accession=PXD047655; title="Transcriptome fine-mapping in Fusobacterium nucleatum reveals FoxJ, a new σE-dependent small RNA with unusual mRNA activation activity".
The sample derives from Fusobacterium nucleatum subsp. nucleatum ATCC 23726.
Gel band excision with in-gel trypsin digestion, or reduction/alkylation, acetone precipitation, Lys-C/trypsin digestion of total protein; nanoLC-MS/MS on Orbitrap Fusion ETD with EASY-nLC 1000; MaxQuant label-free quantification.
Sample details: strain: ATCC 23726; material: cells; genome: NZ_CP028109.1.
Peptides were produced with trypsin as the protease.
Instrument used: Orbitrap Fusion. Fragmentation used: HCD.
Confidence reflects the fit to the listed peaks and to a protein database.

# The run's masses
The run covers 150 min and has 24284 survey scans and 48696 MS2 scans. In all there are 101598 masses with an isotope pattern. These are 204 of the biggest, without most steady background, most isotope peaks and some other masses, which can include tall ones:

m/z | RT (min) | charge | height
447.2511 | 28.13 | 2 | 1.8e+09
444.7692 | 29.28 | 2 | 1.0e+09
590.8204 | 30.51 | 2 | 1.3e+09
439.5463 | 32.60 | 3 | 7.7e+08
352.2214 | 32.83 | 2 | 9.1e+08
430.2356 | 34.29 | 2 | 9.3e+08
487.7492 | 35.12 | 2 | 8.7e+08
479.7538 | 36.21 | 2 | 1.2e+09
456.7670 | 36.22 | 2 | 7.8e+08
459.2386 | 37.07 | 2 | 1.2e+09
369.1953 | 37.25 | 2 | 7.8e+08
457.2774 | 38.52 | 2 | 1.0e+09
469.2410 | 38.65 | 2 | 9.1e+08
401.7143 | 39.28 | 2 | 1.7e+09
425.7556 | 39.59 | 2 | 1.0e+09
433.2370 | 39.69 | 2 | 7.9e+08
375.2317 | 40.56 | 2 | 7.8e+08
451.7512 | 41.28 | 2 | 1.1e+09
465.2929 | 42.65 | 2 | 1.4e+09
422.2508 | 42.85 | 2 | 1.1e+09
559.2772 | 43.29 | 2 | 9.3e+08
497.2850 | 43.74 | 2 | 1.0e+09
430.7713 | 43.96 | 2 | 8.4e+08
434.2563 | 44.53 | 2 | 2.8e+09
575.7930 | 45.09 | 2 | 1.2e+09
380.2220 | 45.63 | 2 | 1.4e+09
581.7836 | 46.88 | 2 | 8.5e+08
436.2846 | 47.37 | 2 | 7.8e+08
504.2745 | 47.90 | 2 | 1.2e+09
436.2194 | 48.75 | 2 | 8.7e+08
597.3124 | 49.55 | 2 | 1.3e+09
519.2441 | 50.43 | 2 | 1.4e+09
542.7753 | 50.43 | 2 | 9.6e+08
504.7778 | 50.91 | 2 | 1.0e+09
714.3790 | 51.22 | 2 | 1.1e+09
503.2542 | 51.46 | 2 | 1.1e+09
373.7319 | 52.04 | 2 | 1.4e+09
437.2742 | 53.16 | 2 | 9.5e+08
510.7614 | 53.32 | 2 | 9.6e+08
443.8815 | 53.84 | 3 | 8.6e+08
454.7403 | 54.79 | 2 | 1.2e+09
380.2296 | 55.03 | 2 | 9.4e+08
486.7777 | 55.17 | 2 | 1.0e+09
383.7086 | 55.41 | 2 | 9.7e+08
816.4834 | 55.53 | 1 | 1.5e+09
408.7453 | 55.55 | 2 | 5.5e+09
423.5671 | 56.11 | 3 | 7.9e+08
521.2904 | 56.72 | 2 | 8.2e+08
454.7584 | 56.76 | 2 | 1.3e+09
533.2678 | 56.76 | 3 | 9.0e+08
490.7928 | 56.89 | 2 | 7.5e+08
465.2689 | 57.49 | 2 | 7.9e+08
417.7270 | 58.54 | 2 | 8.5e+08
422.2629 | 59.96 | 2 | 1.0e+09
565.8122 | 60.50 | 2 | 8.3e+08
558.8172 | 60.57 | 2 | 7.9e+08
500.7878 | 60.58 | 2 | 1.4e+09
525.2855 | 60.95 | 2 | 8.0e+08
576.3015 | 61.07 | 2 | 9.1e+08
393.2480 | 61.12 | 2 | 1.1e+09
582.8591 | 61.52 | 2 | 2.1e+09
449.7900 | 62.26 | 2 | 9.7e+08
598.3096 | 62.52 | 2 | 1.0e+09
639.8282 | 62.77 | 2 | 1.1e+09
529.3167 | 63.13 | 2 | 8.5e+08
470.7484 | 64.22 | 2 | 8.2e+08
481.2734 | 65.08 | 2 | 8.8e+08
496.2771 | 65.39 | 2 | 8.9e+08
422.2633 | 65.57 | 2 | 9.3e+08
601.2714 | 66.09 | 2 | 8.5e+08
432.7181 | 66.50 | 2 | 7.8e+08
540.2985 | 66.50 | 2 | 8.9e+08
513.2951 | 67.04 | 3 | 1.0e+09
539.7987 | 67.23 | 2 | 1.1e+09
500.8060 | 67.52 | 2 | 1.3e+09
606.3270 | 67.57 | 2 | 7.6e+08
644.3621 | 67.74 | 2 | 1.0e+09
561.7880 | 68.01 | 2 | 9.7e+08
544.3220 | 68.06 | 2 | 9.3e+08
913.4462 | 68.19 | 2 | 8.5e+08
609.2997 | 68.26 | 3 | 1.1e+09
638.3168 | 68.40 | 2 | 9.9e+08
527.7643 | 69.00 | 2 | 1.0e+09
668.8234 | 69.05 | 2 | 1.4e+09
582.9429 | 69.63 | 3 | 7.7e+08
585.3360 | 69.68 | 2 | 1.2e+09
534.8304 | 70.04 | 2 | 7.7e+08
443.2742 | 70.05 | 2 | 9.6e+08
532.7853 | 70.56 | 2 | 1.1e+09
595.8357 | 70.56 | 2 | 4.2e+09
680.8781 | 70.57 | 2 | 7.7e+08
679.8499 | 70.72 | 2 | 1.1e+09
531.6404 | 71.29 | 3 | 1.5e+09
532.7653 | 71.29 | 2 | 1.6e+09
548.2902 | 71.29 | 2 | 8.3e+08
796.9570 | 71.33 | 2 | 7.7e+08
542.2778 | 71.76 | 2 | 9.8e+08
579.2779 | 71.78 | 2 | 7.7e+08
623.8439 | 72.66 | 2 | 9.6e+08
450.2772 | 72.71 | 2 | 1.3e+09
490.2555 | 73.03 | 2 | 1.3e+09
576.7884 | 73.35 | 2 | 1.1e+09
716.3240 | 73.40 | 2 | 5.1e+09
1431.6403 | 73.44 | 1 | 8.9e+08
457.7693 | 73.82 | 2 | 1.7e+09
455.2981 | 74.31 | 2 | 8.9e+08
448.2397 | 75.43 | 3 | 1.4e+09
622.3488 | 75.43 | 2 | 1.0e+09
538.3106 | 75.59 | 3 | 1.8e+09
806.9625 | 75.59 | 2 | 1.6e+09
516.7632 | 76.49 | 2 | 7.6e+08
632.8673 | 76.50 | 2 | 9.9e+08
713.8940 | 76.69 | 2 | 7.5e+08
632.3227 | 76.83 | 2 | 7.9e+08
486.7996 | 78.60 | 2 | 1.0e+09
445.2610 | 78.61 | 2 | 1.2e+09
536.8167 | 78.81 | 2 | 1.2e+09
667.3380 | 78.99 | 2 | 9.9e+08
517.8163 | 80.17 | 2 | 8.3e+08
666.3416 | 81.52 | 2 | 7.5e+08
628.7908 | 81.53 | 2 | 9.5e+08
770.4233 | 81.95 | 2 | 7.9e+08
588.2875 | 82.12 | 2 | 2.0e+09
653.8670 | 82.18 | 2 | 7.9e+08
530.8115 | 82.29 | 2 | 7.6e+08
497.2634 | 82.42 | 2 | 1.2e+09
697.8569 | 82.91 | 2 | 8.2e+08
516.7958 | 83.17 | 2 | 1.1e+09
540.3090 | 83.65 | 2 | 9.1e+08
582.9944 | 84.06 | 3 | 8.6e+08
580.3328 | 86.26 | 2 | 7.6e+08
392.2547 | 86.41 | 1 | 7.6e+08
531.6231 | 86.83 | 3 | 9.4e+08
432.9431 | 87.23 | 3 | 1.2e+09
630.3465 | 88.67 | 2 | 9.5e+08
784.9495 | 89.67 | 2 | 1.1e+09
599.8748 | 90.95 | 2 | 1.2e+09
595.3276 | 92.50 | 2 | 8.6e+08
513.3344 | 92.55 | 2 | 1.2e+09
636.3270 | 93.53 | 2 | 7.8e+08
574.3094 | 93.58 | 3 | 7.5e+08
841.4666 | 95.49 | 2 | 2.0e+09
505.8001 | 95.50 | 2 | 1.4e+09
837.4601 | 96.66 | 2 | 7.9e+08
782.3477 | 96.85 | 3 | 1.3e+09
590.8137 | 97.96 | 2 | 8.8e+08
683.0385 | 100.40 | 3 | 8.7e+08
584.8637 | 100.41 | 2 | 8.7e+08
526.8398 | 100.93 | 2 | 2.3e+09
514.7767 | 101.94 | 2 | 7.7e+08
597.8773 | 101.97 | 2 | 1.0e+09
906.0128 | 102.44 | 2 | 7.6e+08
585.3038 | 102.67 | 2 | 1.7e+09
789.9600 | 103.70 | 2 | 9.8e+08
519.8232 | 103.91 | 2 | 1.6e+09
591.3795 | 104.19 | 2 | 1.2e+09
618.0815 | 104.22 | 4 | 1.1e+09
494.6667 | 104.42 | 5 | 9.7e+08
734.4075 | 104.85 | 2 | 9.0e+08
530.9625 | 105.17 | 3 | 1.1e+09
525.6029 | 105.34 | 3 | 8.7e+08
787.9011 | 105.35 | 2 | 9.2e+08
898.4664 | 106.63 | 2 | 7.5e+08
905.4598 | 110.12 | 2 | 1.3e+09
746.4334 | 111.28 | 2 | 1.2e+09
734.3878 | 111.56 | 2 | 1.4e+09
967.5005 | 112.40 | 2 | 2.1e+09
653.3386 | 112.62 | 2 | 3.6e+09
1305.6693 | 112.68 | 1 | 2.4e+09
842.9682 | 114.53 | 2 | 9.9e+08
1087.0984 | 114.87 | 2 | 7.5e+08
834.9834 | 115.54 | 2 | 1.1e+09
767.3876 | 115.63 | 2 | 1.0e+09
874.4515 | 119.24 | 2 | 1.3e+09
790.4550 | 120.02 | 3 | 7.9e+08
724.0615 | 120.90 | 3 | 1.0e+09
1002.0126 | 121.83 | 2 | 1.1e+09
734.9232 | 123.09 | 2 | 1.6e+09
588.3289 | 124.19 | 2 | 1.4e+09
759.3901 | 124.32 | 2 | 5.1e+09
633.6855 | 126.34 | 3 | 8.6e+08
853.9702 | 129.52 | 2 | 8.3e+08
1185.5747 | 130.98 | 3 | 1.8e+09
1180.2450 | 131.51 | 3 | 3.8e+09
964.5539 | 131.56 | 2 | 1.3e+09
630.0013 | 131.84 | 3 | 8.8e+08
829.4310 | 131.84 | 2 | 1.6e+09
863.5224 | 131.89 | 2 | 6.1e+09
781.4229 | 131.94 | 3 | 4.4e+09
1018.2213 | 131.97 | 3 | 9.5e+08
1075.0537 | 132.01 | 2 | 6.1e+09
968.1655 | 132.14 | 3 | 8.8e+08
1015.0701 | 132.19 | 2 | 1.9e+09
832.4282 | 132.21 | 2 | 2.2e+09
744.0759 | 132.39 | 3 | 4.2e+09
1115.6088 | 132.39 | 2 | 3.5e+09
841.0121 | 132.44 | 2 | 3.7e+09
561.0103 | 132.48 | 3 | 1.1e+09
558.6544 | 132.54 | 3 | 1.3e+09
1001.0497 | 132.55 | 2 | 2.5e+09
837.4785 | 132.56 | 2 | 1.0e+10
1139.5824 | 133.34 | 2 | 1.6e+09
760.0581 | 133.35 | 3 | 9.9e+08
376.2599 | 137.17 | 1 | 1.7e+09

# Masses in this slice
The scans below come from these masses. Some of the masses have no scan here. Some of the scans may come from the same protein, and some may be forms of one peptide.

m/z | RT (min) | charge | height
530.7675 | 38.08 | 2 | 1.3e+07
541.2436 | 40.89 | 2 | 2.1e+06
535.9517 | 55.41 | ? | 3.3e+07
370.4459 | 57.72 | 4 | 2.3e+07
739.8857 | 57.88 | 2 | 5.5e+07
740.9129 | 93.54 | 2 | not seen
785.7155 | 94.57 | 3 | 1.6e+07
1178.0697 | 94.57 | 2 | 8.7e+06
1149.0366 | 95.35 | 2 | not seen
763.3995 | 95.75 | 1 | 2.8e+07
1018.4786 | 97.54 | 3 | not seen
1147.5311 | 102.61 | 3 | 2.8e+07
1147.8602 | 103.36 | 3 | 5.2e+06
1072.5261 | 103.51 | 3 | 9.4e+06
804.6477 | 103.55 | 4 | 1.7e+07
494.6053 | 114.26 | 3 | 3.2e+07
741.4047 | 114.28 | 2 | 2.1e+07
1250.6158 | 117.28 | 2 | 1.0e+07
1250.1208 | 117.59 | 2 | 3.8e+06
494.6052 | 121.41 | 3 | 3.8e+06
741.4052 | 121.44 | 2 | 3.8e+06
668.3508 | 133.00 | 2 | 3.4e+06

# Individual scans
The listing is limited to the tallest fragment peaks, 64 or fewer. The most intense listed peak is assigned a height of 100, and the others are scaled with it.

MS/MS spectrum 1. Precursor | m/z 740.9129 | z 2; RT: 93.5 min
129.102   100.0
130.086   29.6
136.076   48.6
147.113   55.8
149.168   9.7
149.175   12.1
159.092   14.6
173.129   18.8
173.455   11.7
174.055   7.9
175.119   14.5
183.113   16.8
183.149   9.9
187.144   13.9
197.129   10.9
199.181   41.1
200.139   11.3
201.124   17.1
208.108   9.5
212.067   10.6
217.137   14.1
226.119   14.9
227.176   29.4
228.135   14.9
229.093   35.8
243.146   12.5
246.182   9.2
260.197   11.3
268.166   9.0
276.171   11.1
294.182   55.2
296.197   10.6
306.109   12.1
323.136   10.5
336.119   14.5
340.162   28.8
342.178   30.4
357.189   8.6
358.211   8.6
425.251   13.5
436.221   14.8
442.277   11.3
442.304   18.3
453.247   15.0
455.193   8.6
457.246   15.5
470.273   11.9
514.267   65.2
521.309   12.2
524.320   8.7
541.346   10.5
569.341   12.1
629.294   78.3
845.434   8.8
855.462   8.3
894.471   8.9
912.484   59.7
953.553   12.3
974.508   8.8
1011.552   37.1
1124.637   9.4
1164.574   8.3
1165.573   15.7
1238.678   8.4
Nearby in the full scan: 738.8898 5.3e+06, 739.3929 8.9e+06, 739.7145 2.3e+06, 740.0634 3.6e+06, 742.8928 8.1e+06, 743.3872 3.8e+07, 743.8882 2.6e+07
Match: KNNLVGLLDGYFK
Certainty: 99%
From: Formate acetyltransferase (pflB, D5RDZ7)
Interpreted peaks:
- 129.102: y1-H2O
- 130.086: y1-NH3
- 136.076: imm(Y)
- 147.113: y1
- 199.181: int LL-CO
- 200.139: int NL-CO
- 226.119: b2-NH3
- 227.176: int LL
- 228.135: int NL
- 229.093: int NN
- 243.146: b2
- 276.171: y2-H2O
- 294.182: y2
- 336.119: int DGY
- 340.162: b3-NH3
- 342.178: int NNL
- 357.189: b3
- 442.277: a4
- 453.247: b4-NH3
- 457.246: y3
- 470.273: b4
- 514.267: y4
- 541.346: a5
- 569.341: b5
- 629.294: y5
- 855.462: y7
- 894.471: y8-H2O
- 912.484: y8
- 1011.552: y9
- 1124.637: y10
- 1238.678: y11

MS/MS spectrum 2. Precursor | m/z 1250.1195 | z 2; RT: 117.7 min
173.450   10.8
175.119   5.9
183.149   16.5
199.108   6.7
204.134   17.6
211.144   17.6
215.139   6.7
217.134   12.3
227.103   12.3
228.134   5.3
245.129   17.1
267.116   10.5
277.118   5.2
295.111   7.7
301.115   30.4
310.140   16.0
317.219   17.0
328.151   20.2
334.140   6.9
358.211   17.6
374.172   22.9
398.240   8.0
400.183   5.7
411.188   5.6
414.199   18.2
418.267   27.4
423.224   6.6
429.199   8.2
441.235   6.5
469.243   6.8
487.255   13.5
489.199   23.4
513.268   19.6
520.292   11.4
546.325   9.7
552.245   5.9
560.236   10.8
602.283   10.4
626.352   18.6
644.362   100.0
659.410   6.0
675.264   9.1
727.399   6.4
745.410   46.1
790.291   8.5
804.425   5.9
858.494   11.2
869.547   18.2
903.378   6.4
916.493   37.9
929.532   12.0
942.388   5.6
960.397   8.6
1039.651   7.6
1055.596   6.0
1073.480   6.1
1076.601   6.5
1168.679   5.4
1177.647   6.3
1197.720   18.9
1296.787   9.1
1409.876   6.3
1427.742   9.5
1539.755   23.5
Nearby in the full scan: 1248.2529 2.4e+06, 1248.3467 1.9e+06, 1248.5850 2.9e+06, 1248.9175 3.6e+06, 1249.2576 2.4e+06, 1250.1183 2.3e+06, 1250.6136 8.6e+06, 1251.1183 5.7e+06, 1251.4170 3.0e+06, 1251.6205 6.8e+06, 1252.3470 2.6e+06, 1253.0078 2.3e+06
Match: LPFEDANDGISYTFAITPETLGK
Certainty: 99%
From: Formate acetyltransferase (pflB, D5RDZ7)
Interpreted peaks:
- 183.149: a2
- 199.108: int TP
- 204.134: y2
- 211.144: b2
- 215.139: int IT
- 217.134: int PF-CO
- 227.103: int PE
- 245.129: int PF
- 277.118: int FE
- 301.115: int DAN
- 310.140: int TPE-H2O
- 317.219: y3
- 328.151: int TPE
- 358.211: b3
- 374.172: int PFE
- 400.183: int NDGI
- 418.267: y4
- 429.199: int TPET
- 441.235: int ITPE
- 469.243: b4-H2O
- 487.255: b4
- 489.199: int PFED
- 560.236: int PFEDA
- 602.283: b5
- 626.352: y6-H2O
- 644.362: y6
- 727.399: y7-H2O
- 745.410: y7
- 858.494: y8
- 929.532: y9
- 942.388: b9-NH3
- 1076.601: y10
- 1177.647: y11
- 1427.742: y13

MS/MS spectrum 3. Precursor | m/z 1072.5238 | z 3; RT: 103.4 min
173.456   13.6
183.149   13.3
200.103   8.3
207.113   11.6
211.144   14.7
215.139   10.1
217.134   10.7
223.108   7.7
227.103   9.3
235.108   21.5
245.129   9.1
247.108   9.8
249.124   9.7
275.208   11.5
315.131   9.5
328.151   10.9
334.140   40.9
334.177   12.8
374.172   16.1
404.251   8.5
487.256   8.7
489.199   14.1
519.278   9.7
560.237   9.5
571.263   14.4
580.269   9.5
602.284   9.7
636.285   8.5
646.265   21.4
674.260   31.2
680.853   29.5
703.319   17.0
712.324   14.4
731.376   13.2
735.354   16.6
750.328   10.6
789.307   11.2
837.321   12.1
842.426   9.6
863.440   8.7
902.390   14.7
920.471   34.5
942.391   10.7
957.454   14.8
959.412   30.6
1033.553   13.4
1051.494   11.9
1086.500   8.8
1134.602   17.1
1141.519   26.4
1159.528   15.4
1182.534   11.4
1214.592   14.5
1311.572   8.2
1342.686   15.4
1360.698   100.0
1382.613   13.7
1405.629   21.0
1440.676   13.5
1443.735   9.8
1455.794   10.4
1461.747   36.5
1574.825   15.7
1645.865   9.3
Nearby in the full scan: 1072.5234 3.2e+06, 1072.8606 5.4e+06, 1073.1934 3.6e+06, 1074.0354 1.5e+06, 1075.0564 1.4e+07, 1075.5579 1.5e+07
Compared with scan 2, the neutral mass is about 716.33 Da heavier. Shared peaks include scan 2's b2, b4 and b5. Shifted by that mass: scan 2's y2 to 920.471 (y8 here), y3 to 1033.553 (y9 here), y4 to 1134.602 (y10 here), y6 to 1360.698 (y12 here), y7 to 1461.747 (y13 here).
Match: LPFEDANDGISYTFAITPETLGKTDDEKK
Certainty: 99%
From: Formate acetyltransferase (pflB, D5RDZ7)
Interpreted peaks:
- 183.149: a2
- 211.144: b2
- 215.139: int IT
- 217.134: int PF-CO
- 227.103: int PE
- 245.129: int PF
- 249.124: int TF
- 275.208: y2
- 328.151: int TPE
- 374.172: int PFE
- 404.251: y3
- 487.256: b4
- 489.199: int PFED
- 519.278: y4
- 560.237: int PFEDA
- 602.284: b5
- 680.853: y12^2
- 731.376: y13^2
- 735.354: y6
- 902.390: b8
- 920.471: y8
- 942.391: b9-NH3
- 959.412: b9
- 1033.553: y9
- 1134.602: y10
- 1141.519: b11-H2O
- 1159.528: b11
- 1342.686: y12-H2O
- 1360.698: y12
- 1405.629: b13-H2O
- 1443.735: y13-H2O
- 1461.747: y13
- 1574.825: y14
- 1645.865: y15

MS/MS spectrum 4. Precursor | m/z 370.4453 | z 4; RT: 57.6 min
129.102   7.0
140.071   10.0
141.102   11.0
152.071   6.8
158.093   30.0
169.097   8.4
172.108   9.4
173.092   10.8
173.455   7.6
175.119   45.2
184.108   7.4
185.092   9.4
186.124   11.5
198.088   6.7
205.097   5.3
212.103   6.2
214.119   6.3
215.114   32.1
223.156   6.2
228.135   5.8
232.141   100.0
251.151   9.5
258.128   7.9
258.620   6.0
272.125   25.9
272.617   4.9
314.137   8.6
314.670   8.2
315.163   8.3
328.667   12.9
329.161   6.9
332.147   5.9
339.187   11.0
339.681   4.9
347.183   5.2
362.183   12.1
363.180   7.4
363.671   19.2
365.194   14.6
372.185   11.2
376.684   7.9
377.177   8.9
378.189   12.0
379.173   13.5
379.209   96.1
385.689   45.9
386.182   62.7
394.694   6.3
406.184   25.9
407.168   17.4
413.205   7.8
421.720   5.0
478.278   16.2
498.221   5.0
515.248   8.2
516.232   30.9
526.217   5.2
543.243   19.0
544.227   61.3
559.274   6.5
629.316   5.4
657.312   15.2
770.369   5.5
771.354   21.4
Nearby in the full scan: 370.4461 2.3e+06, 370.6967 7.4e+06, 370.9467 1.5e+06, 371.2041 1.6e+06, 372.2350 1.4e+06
Match: QTGHHLNVNVFGR
Certainty: 90%
From: Formate acetyltransferase (pflB, D5RDZ7)
Interpreted peaks:
- 158.093: y1-NH3
- 175.119: y1
- 186.124: int NV-CO
- 205.097: int FG
- 212.103: b2-H2O
- 214.119: int NV
- 215.114: y2-NH3
- 223.156: int HL-CO
- 228.135: int LN
- 232.141: y2
- 251.151: int HL
- 272.125: b5-H2O^2
- 272.617: b5-NH3^2
- 328.667: b6-H2O^2
- 329.161: b6-NH3^2
- 332.147: int GHH
- 362.183: y3-NH3
- 365.194: int HLN
- 379.209: y3
- 385.689: b7-H2O^2
- 386.182: b7-NH3^2
- 394.694: b7^2
- 406.184: b4-H2O
- 407.168: b4-NH3
- 478.278: y4
- 543.243: b5-H2O
- 544.227: b5-NH3
- 657.312: b6-NH3
- 770.369: b7-H2O
- 771.354: b7-NH3

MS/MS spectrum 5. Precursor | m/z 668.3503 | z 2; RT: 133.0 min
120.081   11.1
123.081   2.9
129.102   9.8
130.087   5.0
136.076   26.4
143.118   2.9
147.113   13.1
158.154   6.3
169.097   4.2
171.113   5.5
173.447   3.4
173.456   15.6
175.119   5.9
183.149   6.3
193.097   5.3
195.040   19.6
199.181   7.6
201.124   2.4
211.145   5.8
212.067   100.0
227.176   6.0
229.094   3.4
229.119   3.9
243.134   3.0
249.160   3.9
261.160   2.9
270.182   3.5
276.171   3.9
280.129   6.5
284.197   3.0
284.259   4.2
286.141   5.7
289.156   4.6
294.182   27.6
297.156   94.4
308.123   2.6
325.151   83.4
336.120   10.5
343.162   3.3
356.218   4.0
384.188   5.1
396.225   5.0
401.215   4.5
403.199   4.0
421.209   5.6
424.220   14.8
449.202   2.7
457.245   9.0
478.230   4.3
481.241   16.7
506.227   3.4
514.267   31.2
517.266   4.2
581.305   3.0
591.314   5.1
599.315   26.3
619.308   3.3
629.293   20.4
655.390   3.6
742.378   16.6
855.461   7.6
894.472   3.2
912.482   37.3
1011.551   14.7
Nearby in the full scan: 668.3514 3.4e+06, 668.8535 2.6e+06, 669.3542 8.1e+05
Match: N(-nh3)NLVGLLDGYFK
Certainty: 35%
Other contenders: NN(-nh3)LVGLLDGYFK (35%)
The site of the modification is ambiguous.
From: Formate acetyltransferase (pflB, D5RDZ7), if the peptide is right
Interpreted peaks for the leading candidate:
- 120.081: imm(F)
- 129.102: y1-H2O
- 130.087: y1-NH3
- 136.076: imm(Y)
- 143.118: int GL-CO
- 147.113: y1
- 171.113: int GL
- 195.040: b2-NH3
- 199.181: int LL-CO
- 201.124: int LD-CO
- 212.067: b2
- 227.176: int LL
- 229.119: int LD
- 270.182: int LVG
- 276.171: y2-H2O
- 284.197: int GLL
- 286.141: int LDG
- 294.182: y2
- 297.156: a3
- 308.123: b3-NH3
- 325.151: b3
- 336.120: int DGY
- 396.225: a4
- 424.220: b4
- 449.202: int LDGY
- 457.245: y3
- 481.241: b5
- 514.267: y4
- 629.293: y5
- 742.378: y6
- 855.461: y7
- 894.472: y8-H2O
- 912.482: y8
- 1011.551: y9

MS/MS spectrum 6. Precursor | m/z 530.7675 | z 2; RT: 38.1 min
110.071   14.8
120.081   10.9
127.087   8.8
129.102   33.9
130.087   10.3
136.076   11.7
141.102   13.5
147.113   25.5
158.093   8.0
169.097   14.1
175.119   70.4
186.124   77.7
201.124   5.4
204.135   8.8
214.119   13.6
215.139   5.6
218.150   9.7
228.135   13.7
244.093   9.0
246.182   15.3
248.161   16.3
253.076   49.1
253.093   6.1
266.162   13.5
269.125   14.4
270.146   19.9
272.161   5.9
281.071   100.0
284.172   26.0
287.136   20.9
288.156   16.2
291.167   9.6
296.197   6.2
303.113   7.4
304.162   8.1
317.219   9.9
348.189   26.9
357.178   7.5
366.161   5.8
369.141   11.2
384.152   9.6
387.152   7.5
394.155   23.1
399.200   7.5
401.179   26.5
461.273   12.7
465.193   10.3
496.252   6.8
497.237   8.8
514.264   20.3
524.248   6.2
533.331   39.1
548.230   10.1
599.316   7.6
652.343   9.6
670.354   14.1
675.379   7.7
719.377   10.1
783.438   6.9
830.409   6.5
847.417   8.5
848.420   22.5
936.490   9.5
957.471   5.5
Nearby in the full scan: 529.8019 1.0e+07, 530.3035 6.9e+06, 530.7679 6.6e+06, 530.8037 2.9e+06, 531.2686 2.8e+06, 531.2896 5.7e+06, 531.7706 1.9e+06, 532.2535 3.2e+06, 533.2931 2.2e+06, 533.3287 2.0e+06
Match: NVEEQIGSGK
Certainty: 99%
From: Uncharacterized protein (HMPREF0397_1815, D5RF29)
Interpreted peaks:
- 129.102: y1-H2O
- 130.087: y1-NH3
- 147.113: y1
- 186.124: a2
- 204.135: y2
- 214.119: b2
- 291.167: y3
- 348.189: y4
- 461.273: y5
- 847.417: y8

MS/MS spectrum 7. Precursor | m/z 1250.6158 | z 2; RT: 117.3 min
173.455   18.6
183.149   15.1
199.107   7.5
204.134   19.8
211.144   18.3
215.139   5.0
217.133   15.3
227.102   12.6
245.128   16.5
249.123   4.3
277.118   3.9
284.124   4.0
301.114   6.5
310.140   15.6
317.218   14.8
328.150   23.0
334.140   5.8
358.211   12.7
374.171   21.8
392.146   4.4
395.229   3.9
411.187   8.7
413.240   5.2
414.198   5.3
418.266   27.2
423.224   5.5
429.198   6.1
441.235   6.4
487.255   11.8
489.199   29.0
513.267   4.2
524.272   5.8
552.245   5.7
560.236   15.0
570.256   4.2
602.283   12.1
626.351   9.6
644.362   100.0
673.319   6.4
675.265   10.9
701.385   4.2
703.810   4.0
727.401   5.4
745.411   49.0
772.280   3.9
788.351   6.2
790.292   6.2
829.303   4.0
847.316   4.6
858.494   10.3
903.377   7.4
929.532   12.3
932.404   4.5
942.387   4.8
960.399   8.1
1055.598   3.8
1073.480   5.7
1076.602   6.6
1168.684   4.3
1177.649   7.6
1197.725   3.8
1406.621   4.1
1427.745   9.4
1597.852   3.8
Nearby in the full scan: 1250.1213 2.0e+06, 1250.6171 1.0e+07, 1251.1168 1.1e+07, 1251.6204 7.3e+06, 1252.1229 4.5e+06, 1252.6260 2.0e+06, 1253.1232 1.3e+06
Against scan 2, the neutral mass is about 0.99 Da heavier. Shared peaks include scan 2's y4, y6, y7, y8, y9, y10, y11 and y13.
Match: LPFEDAN(deam)DGISYTFAITPETLGK
Certainty: 98%
From: Formate acetyltransferase (pflB, D5RDZ7)
Interpreted peaks:
- 183.149: a2
- 199.107: int TP
- 204.134: y2
- 211.144: b2
- 215.139: int IT
- 217.133: int PF-CO
- 227.102: int PE
- 245.128: int PF
- 249.123: int TF
- 277.118: int FE
- 310.140: int TPE-H2O
- 317.218: y3
- 328.150: int TPE
- 358.211: b3
- 374.171: int PFE
- 392.146: int FED
- 418.266: y4
- 429.198: int TPET
- 441.235: int ITPE
- 487.255: b4
- 489.199: int PFED
- 560.236: int PFEDA
- 602.283: b5
- 626.351: y6-H2O
- 644.362: y6
- 673.319: b6
- 675.265: int PFEDAN(deam)
- 727.401: y7-H2O
- 745.411: y7
- 788.351: b7
- 858.494: y8
- 903.377: b8
- 929.532: y9
- 932.404: a9
- 942.387: b9-H2O
- 960.399: b9
- 1073.480: b10
- 1076.602: y10
- 1177.649: y11
- 1406.621: b13-H2O
- 1427.745: y13
- 1597.852: y15

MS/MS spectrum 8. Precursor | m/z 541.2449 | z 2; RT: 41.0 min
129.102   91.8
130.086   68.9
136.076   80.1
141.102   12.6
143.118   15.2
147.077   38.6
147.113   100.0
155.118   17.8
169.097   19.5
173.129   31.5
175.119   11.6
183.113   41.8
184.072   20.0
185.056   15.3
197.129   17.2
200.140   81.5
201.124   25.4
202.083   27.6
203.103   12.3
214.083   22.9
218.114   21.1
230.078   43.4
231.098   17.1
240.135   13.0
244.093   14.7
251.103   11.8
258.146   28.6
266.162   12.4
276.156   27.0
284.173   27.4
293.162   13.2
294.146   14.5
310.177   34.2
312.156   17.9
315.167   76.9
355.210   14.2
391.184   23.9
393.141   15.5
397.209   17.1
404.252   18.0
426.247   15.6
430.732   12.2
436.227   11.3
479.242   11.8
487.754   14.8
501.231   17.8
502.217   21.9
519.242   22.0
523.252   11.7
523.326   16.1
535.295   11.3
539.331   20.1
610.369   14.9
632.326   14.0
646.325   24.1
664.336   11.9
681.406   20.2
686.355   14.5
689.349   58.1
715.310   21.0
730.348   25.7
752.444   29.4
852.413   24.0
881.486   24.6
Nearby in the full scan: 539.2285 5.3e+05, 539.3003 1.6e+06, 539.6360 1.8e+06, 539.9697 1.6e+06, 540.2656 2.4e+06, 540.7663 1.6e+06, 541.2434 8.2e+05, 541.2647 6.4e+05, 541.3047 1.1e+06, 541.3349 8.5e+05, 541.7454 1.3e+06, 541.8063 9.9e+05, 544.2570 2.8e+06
Match: NDYGIQDEK
Certainty: 99%
From: Uncharacterized protein (HMPREF0397_1815, D5RF29)
Interpreted peaks:
- 129.102: y1-H2O
- 130.086: y1-NH3
- 136.076: imm(Y)
- 147.113: y1
- 202.083: a2
- 230.078: b2
- 258.146: y2-H2O
- 276.156: y2
- 391.184: y3
- 393.141: b3
- 501.231: y4-H2O
- 502.217: y4-NH3
- 519.242: y4
- 632.326: y5
- 689.349: y6
- 852.413: y7
Probably co-isolated: VTEAAALAAHK, 2+, precursor 541.30. Ions: b2 201.124, y2 284.173, y3 355.210, y4 426.247, y5 539.331, y6 610.369, y7 681.406, y8 752.444, y9 881.486

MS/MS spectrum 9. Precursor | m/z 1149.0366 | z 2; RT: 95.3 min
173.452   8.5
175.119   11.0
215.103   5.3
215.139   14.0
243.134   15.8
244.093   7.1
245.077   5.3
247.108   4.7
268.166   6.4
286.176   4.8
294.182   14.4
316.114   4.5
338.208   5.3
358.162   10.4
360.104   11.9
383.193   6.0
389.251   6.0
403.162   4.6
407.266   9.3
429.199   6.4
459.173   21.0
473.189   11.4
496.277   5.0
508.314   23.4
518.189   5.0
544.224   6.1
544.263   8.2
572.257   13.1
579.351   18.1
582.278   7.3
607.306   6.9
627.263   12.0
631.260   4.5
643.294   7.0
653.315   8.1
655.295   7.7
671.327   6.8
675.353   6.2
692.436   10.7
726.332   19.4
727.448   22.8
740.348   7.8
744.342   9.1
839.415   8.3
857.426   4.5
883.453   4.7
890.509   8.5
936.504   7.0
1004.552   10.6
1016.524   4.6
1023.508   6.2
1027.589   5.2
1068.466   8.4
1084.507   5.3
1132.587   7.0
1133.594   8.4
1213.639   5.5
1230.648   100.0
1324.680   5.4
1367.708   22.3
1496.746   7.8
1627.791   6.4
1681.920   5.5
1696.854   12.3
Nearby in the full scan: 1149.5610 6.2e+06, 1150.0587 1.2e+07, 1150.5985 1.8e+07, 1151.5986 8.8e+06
Match: none found

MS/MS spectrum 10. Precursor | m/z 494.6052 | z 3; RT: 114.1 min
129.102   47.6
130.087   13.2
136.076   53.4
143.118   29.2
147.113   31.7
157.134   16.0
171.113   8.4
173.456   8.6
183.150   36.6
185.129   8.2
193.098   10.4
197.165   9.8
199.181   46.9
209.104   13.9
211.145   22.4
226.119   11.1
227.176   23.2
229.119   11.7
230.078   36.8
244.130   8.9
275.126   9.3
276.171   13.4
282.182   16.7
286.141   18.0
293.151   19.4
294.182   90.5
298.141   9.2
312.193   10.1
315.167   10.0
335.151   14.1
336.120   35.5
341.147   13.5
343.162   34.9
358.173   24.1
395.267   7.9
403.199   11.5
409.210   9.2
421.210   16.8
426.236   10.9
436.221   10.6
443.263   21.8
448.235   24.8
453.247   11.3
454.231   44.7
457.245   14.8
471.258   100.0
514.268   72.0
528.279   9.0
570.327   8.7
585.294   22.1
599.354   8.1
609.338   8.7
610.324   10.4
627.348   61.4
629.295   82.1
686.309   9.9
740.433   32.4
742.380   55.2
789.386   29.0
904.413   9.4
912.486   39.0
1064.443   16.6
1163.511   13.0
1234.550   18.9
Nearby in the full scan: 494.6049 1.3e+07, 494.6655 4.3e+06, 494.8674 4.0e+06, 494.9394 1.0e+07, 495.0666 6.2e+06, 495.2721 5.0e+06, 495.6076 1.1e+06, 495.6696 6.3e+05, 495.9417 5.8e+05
Compared with scan 1, the neutral mass is about 0.98 Da heavier. Recurring here: scan 1's y1, y2, y3, y4, y5 and y8. Shifted by that mass: scan 1's b2 to 244.130, b3 to 358.173, b4 to 471.258, b5 to 570.327.
Match: KN(deam)NLVGLLDGYFK
Certainty: 85%
Other contenders: KNN(deam)LVGLLDGYFK (15%)
The site of the modification is ambiguous.
From: Formate acetyltransferase (pflB, D5RDZ7)
Interpreted peaks for the leading candidate:
- 129.102: y1-H2O
- 130.087: y1-NH3
- 136.076: imm(Y)
- 143.118: int GL-CO
- 147.113: y1
- 171.113: int GL
- 199.181: int LL-CO
- 226.119: b2-H2O
- 227.176: int LL
- 229.119: int LD
- 230.078: int N(deam)N
- 244.130: b2
- 276.171: y2-H2O
- 286.141: int LDG
- 294.182: y2
- 336.120: int DGY
- 341.147: b3-NH3
- 343.162: int N(deam)NL
- 358.173: b3
- 443.263: a4
- 448.235: y8-NH3^2
- 453.247: b4-H2O
- 454.231: b4-NH3
- 457.245: y3
- 471.258: b4
- 514.268: y4
- 570.327: b5
- 599.354: a6
- 609.338: b6-H2O
- 610.324: b6-NH3
- 627.348: b6
- 629.295: y5
- 740.433: b7
- 742.380: y6
- 912.486: y8

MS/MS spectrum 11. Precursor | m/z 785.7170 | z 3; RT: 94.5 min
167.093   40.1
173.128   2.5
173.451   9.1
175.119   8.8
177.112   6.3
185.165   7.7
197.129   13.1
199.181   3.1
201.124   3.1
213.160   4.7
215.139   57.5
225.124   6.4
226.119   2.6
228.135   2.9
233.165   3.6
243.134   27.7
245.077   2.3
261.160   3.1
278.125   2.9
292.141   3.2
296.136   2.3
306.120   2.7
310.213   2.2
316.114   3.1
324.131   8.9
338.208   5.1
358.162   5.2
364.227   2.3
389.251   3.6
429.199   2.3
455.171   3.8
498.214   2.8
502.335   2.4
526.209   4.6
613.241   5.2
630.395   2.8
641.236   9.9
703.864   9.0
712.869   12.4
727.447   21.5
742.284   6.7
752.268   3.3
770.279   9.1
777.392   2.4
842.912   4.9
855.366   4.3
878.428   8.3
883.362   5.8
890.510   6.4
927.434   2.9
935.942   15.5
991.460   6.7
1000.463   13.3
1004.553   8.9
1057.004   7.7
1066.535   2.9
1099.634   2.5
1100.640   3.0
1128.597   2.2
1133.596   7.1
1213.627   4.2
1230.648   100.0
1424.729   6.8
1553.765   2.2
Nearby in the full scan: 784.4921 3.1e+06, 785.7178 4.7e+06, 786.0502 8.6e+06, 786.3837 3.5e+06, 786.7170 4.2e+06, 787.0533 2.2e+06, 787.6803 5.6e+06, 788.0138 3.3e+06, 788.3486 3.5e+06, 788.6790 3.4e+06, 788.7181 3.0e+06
Match: ELLEDAMEH(cam)PENYPQLTIR
Certainty: 90%
From: Formate acetyltransferase (pflB, D5RDZ7)
Interpreted peaks:
- 175.119: y1
- 215.139: a2
- 225.124: b2-H2O
- 226.119: int PQ
- 243.134: b2
- 245.077: int ED
- 292.141: int H(cam)P
- 296.136: int EH(cam)-CO
- 306.120: int EH(cam)-H2O
- 316.114: int EDA
- 324.131: int EH(cam)
- 338.208: b3-H2O
- 358.162: int LED
- 364.227: y6^2
- 389.251: y3
- 429.199: int LEDA
- 455.171: int MEH(cam)
- 502.335: y4
- 526.209: int AMEH(cam)
- 630.395: y5
- 703.864: y11-H2O^2
- 712.869: y11^2
- 727.447: y6
- 777.392: y12^2
- 842.912: y13^2
- 878.428: y14^2
- 890.510: y7
- 927.434: y15-NH3^2
- 935.942: y15^2
- 991.460: y16-H2O^2
- 1000.463: y16^2
- 1004.553: y8
- 1057.004: y17^2
- 1133.596: y9
- 1213.627: y10-NH3
- 1230.648: y10
- 1424.729: y11
- 1553.765: y12

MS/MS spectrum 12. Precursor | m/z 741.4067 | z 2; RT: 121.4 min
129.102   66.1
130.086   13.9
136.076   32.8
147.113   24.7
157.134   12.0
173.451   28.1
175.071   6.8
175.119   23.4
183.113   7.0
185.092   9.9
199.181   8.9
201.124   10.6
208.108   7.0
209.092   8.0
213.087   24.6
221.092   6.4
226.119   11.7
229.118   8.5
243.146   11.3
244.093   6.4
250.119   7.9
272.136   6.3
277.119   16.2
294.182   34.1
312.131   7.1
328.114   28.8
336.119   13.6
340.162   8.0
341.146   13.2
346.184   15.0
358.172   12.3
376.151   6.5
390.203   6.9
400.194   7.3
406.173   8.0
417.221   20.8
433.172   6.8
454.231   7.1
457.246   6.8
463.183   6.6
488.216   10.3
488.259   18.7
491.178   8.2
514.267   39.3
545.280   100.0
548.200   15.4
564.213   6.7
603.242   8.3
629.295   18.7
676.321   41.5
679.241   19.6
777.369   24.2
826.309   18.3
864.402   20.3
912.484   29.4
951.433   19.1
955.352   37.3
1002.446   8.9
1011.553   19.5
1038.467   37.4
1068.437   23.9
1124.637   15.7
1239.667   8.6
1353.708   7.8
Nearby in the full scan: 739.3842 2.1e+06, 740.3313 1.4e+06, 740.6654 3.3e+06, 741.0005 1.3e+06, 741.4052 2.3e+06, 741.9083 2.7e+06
The same neutral mass as scan 10, at another charge, but 7 min later. A modification may sit on another residue here, which would move the fragments between the two sites. The peaks in common include scan 10's b3, y1, y2, y3, y4, y5 and y8.
Match: KNN(deam)LVGLLDGYFK
Certainty: 99%
From: Formate acetyltransferase (pflB, D5RDZ7)
Interpreted peaks:
- 129.102: y1-H2O
- 130.086: y1-NH3
- 136.076: imm(Y)
- 147.113: y1
- 226.119: b2-NH3
- 243.146: b2
- 294.182: y2
- 336.119: int DGY
- 340.162: b3-H2O
- 341.146: b3-NH3
- 358.172: b3
- 454.231: b4-NH3
- 457.246: y3
- 514.267: y4
- 629.295: y5
- 912.484: y8
- 1011.553: y9
- 1124.637: y10
- 1239.667: y11
- 1353.708: y12

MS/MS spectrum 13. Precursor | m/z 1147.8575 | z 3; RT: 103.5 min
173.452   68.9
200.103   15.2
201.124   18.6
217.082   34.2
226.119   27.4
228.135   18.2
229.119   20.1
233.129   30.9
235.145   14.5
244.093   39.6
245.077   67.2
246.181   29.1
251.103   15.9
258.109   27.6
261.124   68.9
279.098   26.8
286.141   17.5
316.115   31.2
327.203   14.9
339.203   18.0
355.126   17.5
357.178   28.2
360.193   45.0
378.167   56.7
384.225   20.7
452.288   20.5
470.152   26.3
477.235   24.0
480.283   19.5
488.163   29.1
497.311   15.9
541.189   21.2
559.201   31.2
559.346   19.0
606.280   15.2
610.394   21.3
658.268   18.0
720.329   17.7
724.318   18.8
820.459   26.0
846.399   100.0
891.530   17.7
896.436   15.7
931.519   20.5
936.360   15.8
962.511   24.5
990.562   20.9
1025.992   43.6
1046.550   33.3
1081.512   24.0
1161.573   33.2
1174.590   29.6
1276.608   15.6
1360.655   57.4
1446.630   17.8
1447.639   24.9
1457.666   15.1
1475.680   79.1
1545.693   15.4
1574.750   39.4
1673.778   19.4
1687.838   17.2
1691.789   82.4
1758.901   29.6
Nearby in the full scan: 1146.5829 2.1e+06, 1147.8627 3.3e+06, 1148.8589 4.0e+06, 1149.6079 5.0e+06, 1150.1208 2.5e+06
Match: DEAGDAVDYVVEQPYVPFGNN(deam)DDRTDELAVK
Certainty: 90%
Other contenders: DEAGDAVDYVVEQPYVPFGN(deam)NDDRTDELAVK (5%)
The site of the modification is ambiguous.
From: Formate acetyltransferase (pflB, D5RDZ7)
Interpreted peaks for the leading candidate:
- 217.082: a2
- 244.093: int AGD
- 245.077: b2
- 246.181: y2
- 258.109: int EAG
- 286.141: int DAV
- 316.115: b3
- 355.126: b4-H2O
- 357.178: int VEQ
- 360.193: int PYV
- 378.167: int VDY
- 470.152: b5-H2O
- 477.235: int VDYV
- 488.163: b5
- 541.189: b6-H2O
- 559.201: b6
- 559.346: y5
- 658.268: b7
- 846.399: y15^2
- 931.519: y8
- 936.360: b9
- 1025.992: y18^2
- 1046.550: y9
- 1081.512: y19-NH3^2
- 1161.573: y10
- 1276.608: y11
- 1673.778: y15-H2O
- 1691.789: y15

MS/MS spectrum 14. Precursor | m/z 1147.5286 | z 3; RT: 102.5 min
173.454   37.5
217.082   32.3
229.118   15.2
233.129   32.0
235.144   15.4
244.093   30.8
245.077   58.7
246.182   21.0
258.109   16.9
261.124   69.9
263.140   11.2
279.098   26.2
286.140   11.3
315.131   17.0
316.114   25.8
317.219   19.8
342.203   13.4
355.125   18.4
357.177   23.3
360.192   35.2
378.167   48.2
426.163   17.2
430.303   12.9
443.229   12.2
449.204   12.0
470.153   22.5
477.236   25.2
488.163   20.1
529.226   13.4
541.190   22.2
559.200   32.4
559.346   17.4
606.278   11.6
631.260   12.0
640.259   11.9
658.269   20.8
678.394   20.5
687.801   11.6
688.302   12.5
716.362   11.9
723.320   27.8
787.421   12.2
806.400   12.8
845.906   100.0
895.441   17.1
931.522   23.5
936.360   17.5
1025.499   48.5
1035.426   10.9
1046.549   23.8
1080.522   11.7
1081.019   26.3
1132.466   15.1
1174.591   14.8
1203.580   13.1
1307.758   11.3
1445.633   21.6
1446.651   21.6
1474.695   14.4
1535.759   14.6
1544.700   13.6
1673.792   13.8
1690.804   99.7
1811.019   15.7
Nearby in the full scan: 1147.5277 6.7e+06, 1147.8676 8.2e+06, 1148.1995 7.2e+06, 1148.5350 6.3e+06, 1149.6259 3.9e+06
Relative to scan 13, the neutral mass is about 0.99 Da lighter. The peaks in common include scan 13's b5, b6, b7, b9, y2, y5, y8 and y9. Moved by the same mass, divided by the ion's charge: that scan's y15 to 1690.804, y15^2 to 845.906, y18^2 to 1025.499.
Match: DEAGDAVDYVVEQPYVPFGNNDDRTDELAVK
Certainty: 99%
From: Formate acetyltransferase (pflB, D5RDZ7)
Interpreted peaks:
- 217.082: a2
- 229.118: int VE
- 233.129: int PY-CO
- 235.144: int YV-CO
- 244.093: int AGD
- 245.077: b2
- 246.182: y2
- 258.109: int EQ
- 261.124: int PY
- 263.140: int YV
- 279.098: int DY
- 286.140: int DAV
- 315.131: int AGDA
- 316.114: b3
- 317.219: y3
- 355.125: b4-H2O
- 357.177: int VEQ
- 360.192: int PYV
- 378.167: int VDY
- 430.303: y4
- 449.204: int AVDY
- 470.153: b5-H2O
- 477.236: int VDYV
- 488.163: b5
- 541.190: b6-H2O
- 559.200: b6
- 559.346: y5
- 640.259: b7-H2O
- 658.269: b7
- 845.906: y15^2
- 895.441: y16^2
- 931.522: y8
- 936.360: b9
- 1025.499: y18^2
- 1035.426: b10
- 1046.549: y9
- 1080.522: y19-H2O^2
- 1081.019: y19-NH3^2
- 1203.580: y21^2
- 1673.792: y15-NH3
- 1690.804: y15

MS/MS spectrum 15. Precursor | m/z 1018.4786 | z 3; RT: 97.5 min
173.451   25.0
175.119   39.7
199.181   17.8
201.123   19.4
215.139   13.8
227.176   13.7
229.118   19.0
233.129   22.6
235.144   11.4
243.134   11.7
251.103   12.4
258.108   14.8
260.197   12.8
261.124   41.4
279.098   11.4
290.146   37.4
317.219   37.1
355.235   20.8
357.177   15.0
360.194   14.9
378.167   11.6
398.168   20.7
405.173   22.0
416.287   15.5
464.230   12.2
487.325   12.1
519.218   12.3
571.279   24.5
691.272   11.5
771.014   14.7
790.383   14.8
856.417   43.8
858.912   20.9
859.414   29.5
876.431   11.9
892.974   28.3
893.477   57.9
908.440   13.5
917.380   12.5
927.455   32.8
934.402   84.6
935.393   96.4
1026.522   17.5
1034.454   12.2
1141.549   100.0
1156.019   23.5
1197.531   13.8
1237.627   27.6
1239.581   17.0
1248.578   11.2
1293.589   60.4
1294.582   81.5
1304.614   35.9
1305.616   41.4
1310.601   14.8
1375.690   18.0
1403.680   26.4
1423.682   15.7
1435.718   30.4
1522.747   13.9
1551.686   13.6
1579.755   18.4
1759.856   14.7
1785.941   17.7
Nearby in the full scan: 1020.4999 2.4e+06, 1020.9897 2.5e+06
Match: VIRDEAGDAVDYVVEQPYVPFGN(deam)NDDR
Certainty: 85%
Other contenders: VIRDEAGDAVDYVVEQPYVPFGNN(deam)DDR (10%)
The site of the modification is ambiguous.
From: Formate acetyltransferase (pflB, D5RDZ7)
Interpreted peaks for the leading candidate:
- 175.119: y1
- 201.123: int VE-CO
- 229.118: int VE
- 233.129: int PY-CO
- 251.103: y4-H2O^2
- 258.108: int EQ
- 261.124: int PY
- 279.098: int DY
- 290.146: y2
- 357.177: int VEQ
- 360.194: int PYV
- 378.167: int VDY
- 405.173: y3
- 464.230: b9^2
- 519.218: y4
- 571.279: b11^2
- 691.272: y6
- 856.417: b8
- 917.380: y8-H2O
- 927.455: b9
- 935.393: y8
- 1026.522: b10
- 1034.454: y9
- 1141.549: b11
- 1294.582: y11
- 1304.614: b12
- 1305.616: b12 isotope
- 1375.690: a13
- 1403.680: b13
- 1551.686: y13
- 1759.856: b16

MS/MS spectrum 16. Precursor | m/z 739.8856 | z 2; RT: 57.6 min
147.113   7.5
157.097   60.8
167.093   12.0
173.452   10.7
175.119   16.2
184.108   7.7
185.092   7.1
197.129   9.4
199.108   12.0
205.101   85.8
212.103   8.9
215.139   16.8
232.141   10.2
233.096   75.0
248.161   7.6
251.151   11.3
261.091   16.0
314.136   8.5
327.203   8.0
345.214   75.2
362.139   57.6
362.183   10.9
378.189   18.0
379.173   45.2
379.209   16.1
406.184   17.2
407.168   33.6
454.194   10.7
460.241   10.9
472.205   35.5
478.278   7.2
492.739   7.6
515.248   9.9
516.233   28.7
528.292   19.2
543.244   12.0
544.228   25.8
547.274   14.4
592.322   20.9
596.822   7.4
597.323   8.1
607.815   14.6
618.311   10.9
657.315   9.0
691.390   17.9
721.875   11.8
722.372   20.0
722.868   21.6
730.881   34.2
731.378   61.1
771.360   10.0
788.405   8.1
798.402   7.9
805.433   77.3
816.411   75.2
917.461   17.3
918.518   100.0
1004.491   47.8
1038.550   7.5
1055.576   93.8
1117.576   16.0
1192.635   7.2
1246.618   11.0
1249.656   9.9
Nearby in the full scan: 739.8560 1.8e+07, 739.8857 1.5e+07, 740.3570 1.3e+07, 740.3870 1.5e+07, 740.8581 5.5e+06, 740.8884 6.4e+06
Same neutral mass as scan 4, in a different charge state and at about the same time. Recurring here: that scan's y1, y2, y3 and y4.
Match: QTGHHLNVNVFGR
Certainty: 99%
From: Formate acetyltransferase (pflB, D5RDZ7)
Interpreted peaks:
- 175.119: y1
- 212.103: b2-H2O
- 232.141: y2
- 251.151: int HL
- 327.203: int LNV
- 362.183: y3-NH3
- 379.209: y3
- 406.184: b4-H2O
- 407.168: b4-NH3
- 478.278: y4
- 492.739: b9-NH3^2
- 528.292: y9^2
- 543.244: b5-H2O
- 544.228: b5-NH3
- 592.322: y5
- 596.822: y10^2
- 597.323: y10^2 isotope
- 657.315: b6-NH3
- 691.390: y6
- 730.881: precursor-H2O^2
- 731.378: precursor-NH3^2
- 771.360: b7-NH3
- 788.405: y7-NH3
- 805.433: y7
- 918.518: y8
- 1038.550: y9-NH3
- 1055.576: y9
- 1192.635: y10
- 1249.656: y11
Probably co-isolated: TMEISTPTASDPTK, 2+, precursor 739.86. Ions: y1 147.113, b2 233.096, y2 248.161, y3 345.214, b3 362.139, y4 460.241, y5 547.274, y6 618.311, y8 816.411, y9 917.461, y10 1004.491, y11 1117.576, y12 1246.618

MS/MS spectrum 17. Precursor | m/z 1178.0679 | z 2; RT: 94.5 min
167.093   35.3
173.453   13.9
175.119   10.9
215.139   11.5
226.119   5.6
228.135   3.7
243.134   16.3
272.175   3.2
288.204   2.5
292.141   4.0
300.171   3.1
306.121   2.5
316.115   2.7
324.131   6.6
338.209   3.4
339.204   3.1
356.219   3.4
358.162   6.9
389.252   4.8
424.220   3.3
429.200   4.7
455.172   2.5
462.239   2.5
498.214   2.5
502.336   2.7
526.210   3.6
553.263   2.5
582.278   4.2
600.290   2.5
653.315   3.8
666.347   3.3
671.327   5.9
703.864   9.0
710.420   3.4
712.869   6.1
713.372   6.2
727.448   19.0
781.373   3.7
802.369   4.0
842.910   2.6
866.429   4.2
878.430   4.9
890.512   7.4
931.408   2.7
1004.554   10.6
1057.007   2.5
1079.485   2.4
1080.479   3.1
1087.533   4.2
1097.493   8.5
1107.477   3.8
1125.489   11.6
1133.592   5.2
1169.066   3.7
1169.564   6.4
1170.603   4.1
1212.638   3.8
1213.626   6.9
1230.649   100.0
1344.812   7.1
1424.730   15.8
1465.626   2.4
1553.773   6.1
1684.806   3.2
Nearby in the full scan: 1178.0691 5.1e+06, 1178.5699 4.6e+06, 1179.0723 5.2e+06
Same neutral mass as scan 11, at another charge and at about the same time. Recurring here: scan 11's y9, y10, y11, y11^2, y12, y13^2, y14^2 and y17^2.
Match: ELLEDAMEH(cam)PENYPQLTIR
Certainty: 90%
From: Formate acetyltransferase (pflB, D5RDZ7)
Interpreted peaks:
- 175.119: y1
- 215.139: a2
- 226.119: int PQ
- 243.134: b2
- 288.204: y2
- 292.141: int H(cam)P
- 306.121: int EH(cam)-H2O
- 316.115: int EDA
- 324.131: int EH(cam)
- 338.209: b3-H2O
- 339.204: int PQL
- 356.219: b3
- 358.162: int LED
- 389.252: y3
- 429.200: int LEDA
- 455.172: int MEH(cam)
- 502.336: y4
- 526.210: int AMEH(cam)
- 582.278: b5-H2O
- 600.290: b5
- 653.315: b6-H2O
- 671.327: b6
- 703.864: y11-H2O^2
- 710.420: y6-NH3
- 712.869: y11^2
- 713.372: y11^2 isotope
- 727.448: y6
- 802.369: b7
- 842.910: y13^2
- 878.430: y14^2
- 890.512: y7
- 931.408: b8
- 1004.554: y8
- 1057.007: y17^2
- 1097.493: a9
- 1107.477: b9-H2O
- 1125.489: b9
- 1133.592: y9
- 1169.066: precursor-H2O^2
- 1169.564: precursor-NH3^2
- 1212.638: y10-H2O
- 1213.626: y10-NH3
- 1230.649: y10
- 1424.730: y11
- 1465.626: b12
- 1553.773: y12
- 1684.806: y13

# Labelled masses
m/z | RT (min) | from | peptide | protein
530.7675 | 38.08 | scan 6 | NVEEQIGSGK | Uncharacterized protein (D5RF29)
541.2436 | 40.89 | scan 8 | NDYGIQDEK | Uncharacterized protein (D5RF29)
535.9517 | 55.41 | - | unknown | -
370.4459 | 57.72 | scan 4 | QTGHHLNVNVFGR | pflB
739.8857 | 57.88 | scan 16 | QTGHHLNVNVFGR | pflB
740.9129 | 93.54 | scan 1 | KNNLVGLLDGYFK | pflB
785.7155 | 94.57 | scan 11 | ELLEDAMEH(cam)PENYPQLTIR | pflB
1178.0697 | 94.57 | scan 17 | ELLEDAMEH(cam)PENYPQLTIR | pflB
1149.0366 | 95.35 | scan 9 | unknown | -
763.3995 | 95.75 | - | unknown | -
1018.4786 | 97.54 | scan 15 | VIRDEAGDAVDYVVEQPYVPFGN(deam)NDDR (site uncertain) | pflB
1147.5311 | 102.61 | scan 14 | DEAGDAVDYVVEQPYVPFGNNDDRTDELAVK | pflB
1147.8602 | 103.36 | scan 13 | DEAGDAVDYVVEQPYVPFGNN(deam)DDRTDELAVK (site uncertain) | pflB
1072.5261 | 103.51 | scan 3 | LPFEDANDGISYTFAITPETLGKTDDEKK | pflB
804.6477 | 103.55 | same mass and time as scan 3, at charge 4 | LPFEDANDGISYTFAITPETLGKTDDEKK | pflB
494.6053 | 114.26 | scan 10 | KN(deam)NLVGLLDGYFK (site uncertain) | pflB
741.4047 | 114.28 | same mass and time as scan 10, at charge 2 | KN(deam)NLVGLLDGYFK (site uncertain) | pflB
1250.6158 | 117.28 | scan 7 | LPFEDAN(deam)DGISYTFAITPETLGK | pflB
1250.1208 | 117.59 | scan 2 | LPFEDANDGISYTFAITPETLGK | pflB
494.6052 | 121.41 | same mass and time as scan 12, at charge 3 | KNN(deam)LVGLLDGYFK | pflB
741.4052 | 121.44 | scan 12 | KNN(deam)LVGLLDGYFK | pflB
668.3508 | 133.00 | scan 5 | N(-nh3)NLVGLLDGYFK (only a guess) | pflB, if the peptide is right

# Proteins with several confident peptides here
- Scans 1, 2, 3, 4, 7, 10, 11, 12, 13, 14, 15, 16 and 17: 7 peptides of Formate acetyltransferase (pflB, D5RDZ7). These scans cover residues 535-568 and 643-715 of its 743 residues. Scan 5 may belong here too.
- Scans 6 and 8: 2 peptides of Uncharacterized protein (HMPREF0397_1815, D5RF29). These scans cover residues 10-19 and 89-97 of its 111 residues.